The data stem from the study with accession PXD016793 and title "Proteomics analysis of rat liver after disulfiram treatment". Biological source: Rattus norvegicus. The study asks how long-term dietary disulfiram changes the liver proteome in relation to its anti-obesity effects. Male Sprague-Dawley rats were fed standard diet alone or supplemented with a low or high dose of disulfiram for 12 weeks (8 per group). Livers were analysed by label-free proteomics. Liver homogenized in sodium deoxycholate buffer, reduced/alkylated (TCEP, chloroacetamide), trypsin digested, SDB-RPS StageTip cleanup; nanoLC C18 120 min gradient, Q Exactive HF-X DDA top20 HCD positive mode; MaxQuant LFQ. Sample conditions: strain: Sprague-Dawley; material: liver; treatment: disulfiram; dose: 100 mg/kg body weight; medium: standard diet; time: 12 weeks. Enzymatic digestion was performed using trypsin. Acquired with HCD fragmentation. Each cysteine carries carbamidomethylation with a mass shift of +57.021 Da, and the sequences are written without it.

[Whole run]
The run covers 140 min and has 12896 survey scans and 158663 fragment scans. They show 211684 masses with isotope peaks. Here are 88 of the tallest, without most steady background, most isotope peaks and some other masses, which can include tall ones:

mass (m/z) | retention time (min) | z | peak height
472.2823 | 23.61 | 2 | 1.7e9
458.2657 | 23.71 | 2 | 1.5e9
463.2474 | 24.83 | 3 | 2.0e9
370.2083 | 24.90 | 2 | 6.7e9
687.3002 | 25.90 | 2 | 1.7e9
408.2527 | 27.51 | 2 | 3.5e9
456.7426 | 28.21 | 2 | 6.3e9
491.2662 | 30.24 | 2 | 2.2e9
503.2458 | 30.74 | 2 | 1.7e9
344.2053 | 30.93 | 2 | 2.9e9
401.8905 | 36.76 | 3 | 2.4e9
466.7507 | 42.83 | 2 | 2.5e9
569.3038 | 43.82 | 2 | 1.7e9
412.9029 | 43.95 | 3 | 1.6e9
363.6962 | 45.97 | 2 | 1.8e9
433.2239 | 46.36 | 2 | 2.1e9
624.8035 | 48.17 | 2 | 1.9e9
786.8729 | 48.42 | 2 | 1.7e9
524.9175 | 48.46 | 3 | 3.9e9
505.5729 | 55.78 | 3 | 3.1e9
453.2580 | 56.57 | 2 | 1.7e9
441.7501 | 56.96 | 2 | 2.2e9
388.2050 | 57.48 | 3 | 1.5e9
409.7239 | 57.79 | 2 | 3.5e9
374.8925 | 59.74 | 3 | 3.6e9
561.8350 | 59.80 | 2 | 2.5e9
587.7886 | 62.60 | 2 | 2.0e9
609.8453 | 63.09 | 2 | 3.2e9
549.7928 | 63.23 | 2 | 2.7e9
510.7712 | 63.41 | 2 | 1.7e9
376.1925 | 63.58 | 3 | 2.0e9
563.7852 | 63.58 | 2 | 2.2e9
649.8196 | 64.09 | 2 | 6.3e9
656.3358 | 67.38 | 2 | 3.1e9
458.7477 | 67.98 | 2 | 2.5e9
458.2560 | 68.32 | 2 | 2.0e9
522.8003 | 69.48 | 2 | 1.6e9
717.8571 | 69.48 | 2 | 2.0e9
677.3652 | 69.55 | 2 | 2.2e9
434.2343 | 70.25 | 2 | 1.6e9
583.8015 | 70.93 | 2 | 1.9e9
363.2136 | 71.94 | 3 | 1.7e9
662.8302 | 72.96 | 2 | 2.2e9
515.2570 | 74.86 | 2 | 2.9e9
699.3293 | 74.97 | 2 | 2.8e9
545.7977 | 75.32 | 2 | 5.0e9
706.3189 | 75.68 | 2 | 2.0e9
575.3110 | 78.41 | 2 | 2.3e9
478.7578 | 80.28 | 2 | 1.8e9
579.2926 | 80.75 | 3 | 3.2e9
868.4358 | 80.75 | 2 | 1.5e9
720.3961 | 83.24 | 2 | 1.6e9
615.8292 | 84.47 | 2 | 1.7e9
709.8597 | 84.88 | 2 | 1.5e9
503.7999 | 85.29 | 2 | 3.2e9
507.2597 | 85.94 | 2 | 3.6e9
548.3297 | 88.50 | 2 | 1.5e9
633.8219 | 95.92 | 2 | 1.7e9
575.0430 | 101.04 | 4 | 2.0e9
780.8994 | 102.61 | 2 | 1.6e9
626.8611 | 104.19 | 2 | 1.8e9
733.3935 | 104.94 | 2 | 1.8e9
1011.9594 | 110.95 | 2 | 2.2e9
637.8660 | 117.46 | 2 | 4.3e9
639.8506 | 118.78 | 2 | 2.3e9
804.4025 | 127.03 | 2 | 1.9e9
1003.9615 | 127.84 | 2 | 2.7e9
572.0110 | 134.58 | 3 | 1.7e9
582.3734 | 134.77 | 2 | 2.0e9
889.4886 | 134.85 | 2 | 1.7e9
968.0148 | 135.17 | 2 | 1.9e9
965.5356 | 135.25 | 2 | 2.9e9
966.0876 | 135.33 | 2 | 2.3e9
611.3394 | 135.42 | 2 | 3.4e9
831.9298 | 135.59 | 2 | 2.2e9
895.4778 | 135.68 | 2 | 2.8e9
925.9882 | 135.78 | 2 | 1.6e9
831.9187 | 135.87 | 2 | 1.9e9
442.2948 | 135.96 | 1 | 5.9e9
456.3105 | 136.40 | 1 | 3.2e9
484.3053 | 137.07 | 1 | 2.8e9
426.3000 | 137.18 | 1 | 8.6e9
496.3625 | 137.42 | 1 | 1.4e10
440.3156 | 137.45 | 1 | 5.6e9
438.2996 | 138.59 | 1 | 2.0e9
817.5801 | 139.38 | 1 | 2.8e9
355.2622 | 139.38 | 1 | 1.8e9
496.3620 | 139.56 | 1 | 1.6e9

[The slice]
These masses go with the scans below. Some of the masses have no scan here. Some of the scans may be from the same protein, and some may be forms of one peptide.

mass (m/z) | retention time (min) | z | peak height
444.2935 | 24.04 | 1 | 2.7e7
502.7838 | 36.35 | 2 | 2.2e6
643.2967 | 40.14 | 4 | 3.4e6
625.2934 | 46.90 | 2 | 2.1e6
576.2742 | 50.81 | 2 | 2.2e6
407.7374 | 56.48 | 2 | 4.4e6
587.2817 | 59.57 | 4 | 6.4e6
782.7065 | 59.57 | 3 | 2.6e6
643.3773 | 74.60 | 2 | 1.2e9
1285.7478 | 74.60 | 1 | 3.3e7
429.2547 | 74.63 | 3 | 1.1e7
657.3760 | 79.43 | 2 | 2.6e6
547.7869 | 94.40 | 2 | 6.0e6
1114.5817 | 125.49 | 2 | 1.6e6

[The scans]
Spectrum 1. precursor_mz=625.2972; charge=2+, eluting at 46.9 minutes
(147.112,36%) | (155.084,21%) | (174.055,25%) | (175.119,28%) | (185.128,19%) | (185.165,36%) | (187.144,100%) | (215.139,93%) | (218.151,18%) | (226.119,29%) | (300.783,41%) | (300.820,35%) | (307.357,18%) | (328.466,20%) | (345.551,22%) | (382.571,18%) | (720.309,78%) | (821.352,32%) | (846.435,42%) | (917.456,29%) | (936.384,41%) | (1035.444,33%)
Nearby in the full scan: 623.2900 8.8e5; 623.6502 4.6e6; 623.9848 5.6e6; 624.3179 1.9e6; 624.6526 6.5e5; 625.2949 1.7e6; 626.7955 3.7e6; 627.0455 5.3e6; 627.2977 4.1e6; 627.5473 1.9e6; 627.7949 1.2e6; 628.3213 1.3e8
Rank 1: TLVDTPCSSNR
Assignment confidence: highly likely, 95%
Other candidates: none
Protein: Enhancer trap locus 4 (Etl4, A0A8I6GEH8)
Peak annotations:
y(1) 175.119
a(2) 187.144
b(2) 215.139
y(6) 720.309
y(7) 821.352
y(8) 936.384
y(9) 1035.444

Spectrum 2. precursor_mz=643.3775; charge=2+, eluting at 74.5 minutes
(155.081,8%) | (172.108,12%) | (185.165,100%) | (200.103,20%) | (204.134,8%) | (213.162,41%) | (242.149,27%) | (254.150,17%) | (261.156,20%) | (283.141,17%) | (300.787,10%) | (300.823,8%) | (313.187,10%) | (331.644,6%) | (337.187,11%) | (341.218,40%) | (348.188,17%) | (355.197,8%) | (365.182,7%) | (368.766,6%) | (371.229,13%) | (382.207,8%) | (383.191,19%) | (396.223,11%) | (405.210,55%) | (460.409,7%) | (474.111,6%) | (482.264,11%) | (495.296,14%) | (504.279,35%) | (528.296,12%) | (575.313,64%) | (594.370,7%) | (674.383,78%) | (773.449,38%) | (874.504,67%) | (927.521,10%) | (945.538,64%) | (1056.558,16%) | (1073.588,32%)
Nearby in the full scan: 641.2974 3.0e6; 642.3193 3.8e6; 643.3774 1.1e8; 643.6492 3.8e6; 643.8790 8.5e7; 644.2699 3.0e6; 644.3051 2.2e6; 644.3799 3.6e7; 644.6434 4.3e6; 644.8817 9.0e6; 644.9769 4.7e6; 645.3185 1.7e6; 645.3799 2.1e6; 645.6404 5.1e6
Rank 1: VLQATVVAVGSGGK
Assignment confidence: almost certain, 99%
Other candidates: none
Protein: 10 kDa heat shock protein, mitochondrial (Hspe1, P26772)
Peak annotations:
int QA-CO 172.108
a(2) 185.165
int QA 200.103
y(2) 204.134
b(2) 213.162
int LQ 242.149
y(3) 261.156
int LQA 313.187
b(3) 341.218
y(4) 348.188
int ATVV 371.229
y(5) 405.210
b(5)-H2O 495.296
y(6) 504.279
y(12)-H2O²⁺ 528.296
y(7) 575.313
b(6)-H2O 594.370
y(8) 674.383
y(9) 773.449
y(10) 874.504
y(11)-H2O 927.521
y(11) 945.538
y(12)-NH3 1056.558
y(12) 1073.588

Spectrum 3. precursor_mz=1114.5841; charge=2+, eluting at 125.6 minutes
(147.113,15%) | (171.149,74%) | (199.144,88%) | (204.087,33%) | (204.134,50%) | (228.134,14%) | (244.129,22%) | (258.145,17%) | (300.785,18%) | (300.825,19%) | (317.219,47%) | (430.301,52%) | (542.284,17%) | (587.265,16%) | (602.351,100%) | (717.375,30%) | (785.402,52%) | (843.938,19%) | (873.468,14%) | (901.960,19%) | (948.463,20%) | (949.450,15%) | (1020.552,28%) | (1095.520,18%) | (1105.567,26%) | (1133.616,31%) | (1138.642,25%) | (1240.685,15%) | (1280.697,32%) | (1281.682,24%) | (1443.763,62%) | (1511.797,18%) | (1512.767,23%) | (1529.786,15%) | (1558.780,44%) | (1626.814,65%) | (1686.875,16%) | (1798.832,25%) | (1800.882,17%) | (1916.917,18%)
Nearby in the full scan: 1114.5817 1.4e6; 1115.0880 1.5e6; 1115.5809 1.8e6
Rank 1: VVLDDKDYFLFRDGDILGK
Assignment confidence: almost certain, 99%
Other candidates: none
Protein: 10 kDa heat shock protein, mitochondrial (Hspe1, P26772)
Peak annotations:
y(1) 147.113
a(2) 171.149
b(2) 199.144
y(2) 204.134
int DK 244.129
y(3) 317.219
y(4) 430.301
b(5) 542.284
y(6) 602.351
y(7) 717.375
b(7) 785.402
y(14)²⁺ 843.938
y(8) 873.468
b(8) 948.463
y(9) 1020.552
b(9) 1095.520
precursor-H2O²⁺ 1105.567
y(10) 1133.616
y(11) 1280.697
y(12) 1443.763
b(12) 1511.797
y(13) 1558.780
b(13) 1626.814
y(14) 1686.875
b(15) 1798.832
y(16) 1916.917

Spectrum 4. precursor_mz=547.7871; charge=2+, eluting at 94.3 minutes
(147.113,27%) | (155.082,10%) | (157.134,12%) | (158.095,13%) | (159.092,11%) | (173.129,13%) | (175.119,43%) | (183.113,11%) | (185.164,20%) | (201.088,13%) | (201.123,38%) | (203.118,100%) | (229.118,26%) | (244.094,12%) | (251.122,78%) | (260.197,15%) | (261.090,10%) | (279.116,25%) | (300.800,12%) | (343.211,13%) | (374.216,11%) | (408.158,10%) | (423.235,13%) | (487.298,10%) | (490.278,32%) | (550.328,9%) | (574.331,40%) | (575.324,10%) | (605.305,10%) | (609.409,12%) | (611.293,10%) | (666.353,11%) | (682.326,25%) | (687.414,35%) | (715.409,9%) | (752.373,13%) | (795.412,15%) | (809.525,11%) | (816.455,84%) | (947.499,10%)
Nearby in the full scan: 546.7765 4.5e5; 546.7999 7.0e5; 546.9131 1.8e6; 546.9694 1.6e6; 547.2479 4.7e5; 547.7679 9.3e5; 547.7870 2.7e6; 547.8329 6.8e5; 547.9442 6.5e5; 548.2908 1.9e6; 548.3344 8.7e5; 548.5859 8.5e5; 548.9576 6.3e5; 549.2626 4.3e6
Rank 1: FMELSLAQR
Assignment confidence: almost certain, 99%
Other candidates: none
Protein: Prefoldin subunit 3 (Vbp1, A6KU95)
Peak annotations:
y(1)-NH3 158.095
int LS-CO 173.129
y(1) 175.119
int LS-H2O 183.113
int LS 201.123
a(2) 251.122
int ME 261.090
b(2) 279.116
y(3) 374.216
b(3) 408.158
y(4) 487.298
y(5) 574.331
y(6) 687.414
y(7) 816.455
y(8) 947.499

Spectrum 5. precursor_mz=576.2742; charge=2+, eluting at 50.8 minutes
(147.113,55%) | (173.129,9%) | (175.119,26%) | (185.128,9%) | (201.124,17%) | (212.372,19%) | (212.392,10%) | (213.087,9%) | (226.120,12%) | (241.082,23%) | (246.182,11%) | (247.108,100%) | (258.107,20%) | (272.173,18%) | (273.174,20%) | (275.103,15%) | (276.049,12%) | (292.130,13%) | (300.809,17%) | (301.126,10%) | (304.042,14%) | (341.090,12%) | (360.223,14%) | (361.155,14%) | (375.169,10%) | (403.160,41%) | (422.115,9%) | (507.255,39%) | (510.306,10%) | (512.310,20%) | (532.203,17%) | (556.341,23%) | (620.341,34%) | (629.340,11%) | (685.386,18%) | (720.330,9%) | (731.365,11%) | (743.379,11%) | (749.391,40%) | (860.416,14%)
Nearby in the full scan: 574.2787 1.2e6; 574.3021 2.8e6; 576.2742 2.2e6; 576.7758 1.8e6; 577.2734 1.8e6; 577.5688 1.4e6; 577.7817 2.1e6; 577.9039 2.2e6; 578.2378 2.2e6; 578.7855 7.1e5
Rank 1: not identified

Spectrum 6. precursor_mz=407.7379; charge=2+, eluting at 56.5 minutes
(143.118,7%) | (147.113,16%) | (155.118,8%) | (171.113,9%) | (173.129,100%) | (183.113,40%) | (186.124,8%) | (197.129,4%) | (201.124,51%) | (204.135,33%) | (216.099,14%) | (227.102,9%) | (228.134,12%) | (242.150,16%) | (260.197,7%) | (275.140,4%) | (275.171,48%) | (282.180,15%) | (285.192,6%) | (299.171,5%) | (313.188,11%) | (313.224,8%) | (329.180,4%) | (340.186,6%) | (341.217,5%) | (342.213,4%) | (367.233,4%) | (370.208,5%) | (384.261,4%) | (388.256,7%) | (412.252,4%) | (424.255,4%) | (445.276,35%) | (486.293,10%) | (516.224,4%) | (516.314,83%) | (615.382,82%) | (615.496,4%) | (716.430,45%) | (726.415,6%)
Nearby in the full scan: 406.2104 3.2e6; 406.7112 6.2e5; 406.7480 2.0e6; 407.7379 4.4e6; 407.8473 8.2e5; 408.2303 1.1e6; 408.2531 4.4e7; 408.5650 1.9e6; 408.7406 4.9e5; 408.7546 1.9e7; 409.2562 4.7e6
Rank 1: ASIGPELK
Assignment confidence: less likely, 35%
Other candidates: SQIPEIK [less likely, 25%]
Peak annotations for the first candidate:
y(1) 147.113
y(2) 260.197
b(4) 329.180
y(4) 486.293
y(7)-NH3 726.415
Probably mixed in: VTVAGLAGK [z=2] - b(2) 201.124, y(2) 204.135, y(3) 275.171, y(4) 388.256, y(5) 445.276, y(6) 516.314, y(7) 615.382, y(8) 716.430

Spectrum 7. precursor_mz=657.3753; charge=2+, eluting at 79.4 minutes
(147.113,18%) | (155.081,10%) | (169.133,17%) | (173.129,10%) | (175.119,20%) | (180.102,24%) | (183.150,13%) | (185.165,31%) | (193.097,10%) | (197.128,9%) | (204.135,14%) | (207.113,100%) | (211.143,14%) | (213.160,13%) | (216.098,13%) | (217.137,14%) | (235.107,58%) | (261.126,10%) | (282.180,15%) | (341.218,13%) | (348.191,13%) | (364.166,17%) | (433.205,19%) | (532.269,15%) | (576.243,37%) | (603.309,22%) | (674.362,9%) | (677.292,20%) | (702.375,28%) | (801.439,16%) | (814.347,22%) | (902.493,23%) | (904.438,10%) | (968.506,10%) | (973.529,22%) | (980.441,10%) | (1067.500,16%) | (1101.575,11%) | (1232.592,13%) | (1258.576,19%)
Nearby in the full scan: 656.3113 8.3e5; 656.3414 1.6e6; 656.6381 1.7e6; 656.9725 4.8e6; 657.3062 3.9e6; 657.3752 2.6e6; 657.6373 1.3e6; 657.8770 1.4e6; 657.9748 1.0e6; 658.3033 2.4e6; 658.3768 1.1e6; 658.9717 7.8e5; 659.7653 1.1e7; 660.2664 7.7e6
Against scan 2, the neutral mass is about 28.00 Da heavier. Recurring here: scan 2's b(2), b(3) and y(2). Shifted by that mass: that scan's y(5) to 433.205, y(6) to 532.269, y(7) to 603.309, y(8) to 702.375, y(9) to 801.439.
Rank 1: VLQATVVAVGS(fo)GGK
Assignment confidence: more likely than not, 80%
Other candidates: none
Protein: 10 kDa heat shock protein, mitochondrial (Hspe1, P26772), if the peptide is right
Peak annotations:
y(1) 147.113
a(2) 185.165
y(2) 204.135
b(2) 213.160
b(3) 341.218
y(5) 433.205
y(6) 532.269
y(7) 603.309
y(8) 702.375
y(9) 801.439
y(10) 902.493
y(11) 973.529
y(12) 1101.575

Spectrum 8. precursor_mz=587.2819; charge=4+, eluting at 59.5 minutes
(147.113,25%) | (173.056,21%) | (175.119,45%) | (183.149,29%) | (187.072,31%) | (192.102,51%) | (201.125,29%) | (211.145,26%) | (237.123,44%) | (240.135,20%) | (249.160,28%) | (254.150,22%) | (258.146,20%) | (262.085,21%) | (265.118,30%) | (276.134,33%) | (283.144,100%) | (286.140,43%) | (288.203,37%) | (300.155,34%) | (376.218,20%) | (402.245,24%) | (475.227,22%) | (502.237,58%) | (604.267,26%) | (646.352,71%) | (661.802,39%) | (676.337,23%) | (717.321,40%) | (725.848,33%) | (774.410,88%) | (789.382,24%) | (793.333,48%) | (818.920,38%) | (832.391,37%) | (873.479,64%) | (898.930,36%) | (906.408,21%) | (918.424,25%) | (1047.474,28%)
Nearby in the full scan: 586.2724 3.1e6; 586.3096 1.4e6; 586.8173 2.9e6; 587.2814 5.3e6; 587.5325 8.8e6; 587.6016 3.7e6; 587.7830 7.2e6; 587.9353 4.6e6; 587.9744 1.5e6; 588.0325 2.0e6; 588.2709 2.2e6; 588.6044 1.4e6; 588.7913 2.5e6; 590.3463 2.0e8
Rank 1: GDIYTCSVVHEALHNHHTQK
Assignment confidence: highly likely, 90%
Other candidates: none
Protein: Ig gamma-2C chain C region (P20762)
Peak annotations:
y(1) 147.113
b(2) 173.056
a(3) 258.146
b(3) 286.140
y(3) 376.218
y(11)²⁺ 676.337
y(14)²⁺ 818.920
y(15)²⁺ 898.930
Probably mixed in: YFQFQEEGKEGENR [z=3] - y(1) 175.119, y(4) 475.227, y(5) 604.267, y(7) 789.382, y(8) 918.424, y(9) 1047.474

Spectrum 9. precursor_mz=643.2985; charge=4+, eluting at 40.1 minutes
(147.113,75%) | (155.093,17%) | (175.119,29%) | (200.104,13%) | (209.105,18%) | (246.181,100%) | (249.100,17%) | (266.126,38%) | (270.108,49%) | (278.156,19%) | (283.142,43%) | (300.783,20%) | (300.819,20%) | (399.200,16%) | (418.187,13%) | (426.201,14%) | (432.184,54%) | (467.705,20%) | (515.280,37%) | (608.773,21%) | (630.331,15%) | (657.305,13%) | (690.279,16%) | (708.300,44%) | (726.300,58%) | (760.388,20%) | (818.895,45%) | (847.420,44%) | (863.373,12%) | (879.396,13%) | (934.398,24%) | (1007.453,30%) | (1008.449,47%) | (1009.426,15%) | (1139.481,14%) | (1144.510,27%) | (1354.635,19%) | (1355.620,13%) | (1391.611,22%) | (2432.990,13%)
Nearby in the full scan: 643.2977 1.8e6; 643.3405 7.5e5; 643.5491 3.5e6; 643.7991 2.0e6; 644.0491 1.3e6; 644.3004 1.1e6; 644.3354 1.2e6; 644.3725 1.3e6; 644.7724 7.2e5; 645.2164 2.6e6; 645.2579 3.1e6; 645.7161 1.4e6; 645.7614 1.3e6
Rank 1: HQEETTHAPGQPLHCSTGSPGDVK
Assignment confidence: almost certain, 99%
Other candidates: none
Protein: Enhancer trap locus 4 (Etl4, A0A8I6GEH8)
Peak annotations:
y(1) 147.113
int HA 209.105
y(2) 246.181
b(2)-NH3 249.100
b(2) 266.126
int PGD 270.108
int PGQ 283.142
b(7)²⁺ 432.184
b(8)²⁺ 467.705
y(5) 515.280
b(11)²⁺ 608.773
b(12)²⁺ 657.305
b(6)-H2O 708.300
b(6) 726.300
y(8) 760.388
y(16)²⁺ 818.895
y(9) 847.420
b(7) 863.373
b(8) 934.398
y(10) 1007.453
y(11) 1144.510
y(13) 1354.635

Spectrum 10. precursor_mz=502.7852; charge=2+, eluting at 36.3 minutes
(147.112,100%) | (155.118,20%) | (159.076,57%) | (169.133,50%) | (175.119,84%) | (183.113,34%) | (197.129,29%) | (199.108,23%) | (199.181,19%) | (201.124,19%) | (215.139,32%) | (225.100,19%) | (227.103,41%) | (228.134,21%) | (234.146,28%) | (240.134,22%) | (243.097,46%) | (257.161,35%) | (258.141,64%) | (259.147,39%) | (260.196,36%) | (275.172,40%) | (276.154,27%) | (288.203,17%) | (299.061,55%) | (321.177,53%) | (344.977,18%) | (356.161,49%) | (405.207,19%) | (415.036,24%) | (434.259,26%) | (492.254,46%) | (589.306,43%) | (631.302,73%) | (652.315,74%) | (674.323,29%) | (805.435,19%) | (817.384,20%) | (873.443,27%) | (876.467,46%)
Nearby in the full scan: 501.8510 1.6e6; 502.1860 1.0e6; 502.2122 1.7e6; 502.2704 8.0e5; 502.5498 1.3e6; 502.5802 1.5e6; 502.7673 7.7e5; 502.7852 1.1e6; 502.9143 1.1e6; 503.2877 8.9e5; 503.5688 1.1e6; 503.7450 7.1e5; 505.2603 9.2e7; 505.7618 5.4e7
Rank 1: KAELEISSK
Assignment confidence: almost certain, 99%
Other candidates: none
Protein: Enhancer trap locus 4 (Etl4, A0A8I6GEH8)
Peak annotations:
y(1) 147.112
b(2)-NH3 183.113
y(2) 234.146
y(3) 321.177
y(4) 434.259
y(7) 805.435
y(8) 876.467

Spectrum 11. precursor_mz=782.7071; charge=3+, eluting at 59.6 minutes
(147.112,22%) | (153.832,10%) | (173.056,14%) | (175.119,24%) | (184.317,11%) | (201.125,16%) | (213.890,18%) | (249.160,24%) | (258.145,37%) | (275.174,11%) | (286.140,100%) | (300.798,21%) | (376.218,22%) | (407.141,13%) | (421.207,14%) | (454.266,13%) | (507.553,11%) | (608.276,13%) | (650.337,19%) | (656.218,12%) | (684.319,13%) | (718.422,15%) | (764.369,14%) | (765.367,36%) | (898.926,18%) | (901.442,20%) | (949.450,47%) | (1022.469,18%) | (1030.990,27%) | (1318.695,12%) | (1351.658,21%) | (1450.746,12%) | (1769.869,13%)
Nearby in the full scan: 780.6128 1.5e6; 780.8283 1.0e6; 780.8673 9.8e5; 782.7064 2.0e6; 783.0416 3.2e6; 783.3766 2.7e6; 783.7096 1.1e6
Same neutral mass as scan 8, at another charge and at about the same time. Shared peaks include that scan's b(2), b(3), y(1), y(3) and y(15)²⁺.
Rank 1: GDIYTCSVVHEALHNHHTQK
Assignment confidence: almost certain, 99%
Other candidates: none
Protein: Ig gamma-2C chain C region (P20762)
Peak annotations:
y(1) 147.112
b(2) 173.056
a(3) 258.145
y(2) 275.174
b(3) 286.140
y(3) 376.218
y(5) 650.337
y(6) 764.369
y(15)²⁺ 898.926
y(7) 901.442
y(16)²⁺ 949.450
y(17)-NH3²⁺ 1022.469
y(17)²⁺ 1030.990
y(11) 1351.658
y(12) 1450.746

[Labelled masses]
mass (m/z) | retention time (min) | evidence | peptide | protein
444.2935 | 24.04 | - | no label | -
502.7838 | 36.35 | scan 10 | KAELEISSK | Etl4
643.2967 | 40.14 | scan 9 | HQEETTHAPGQPLHCSTGSPGDVK | Etl4
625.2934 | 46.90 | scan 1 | TLVDTPCSSNR | Etl4
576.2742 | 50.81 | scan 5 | no label | -
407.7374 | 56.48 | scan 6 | ASIGPELK (only a guess) | -
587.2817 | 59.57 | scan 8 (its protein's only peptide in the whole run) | GDIYTCSVVHEALHNHHTQK | Ig gamma-2C chain C region (P20762) (rests on one peptide)
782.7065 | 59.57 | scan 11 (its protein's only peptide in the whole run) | GDIYTCSVVHEALHNHHTQK | Ig gamma-2C chain C region (P20762) (rests on one peptide)
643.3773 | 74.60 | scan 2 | VLQATVVAVGSGGK | Hspe1
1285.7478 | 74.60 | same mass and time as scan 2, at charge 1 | VLQATVVAVGSGGK | Hspe1
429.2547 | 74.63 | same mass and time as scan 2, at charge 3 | VLQATVVAVGSGGK | Hspe1
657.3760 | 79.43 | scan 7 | VLQATVVAVGS(fo)GGK (uncertain) | Hspe1, if the peptide is right
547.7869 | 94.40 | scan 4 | FMELSLAQR | Vbp1
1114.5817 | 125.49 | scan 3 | VVLDDKDYFLFRDGDILGK | Hspe1

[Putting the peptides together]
- Scans 1, 9 and 10: 3 peptides of Enhancer trap locus 4 (Etl4, A0A8I6GEH8). These scans cover residues 732-740, 903-926 and 1736-1746 of its 1992 residues.
- Scans 2 and 3: 2 peptides of 10 kDa heat shock protein, mitochondrial (Hspe1, P26772). These scans cover residues 41-54 and 81-99 of its 102 residues. Scan 7 may belong here too.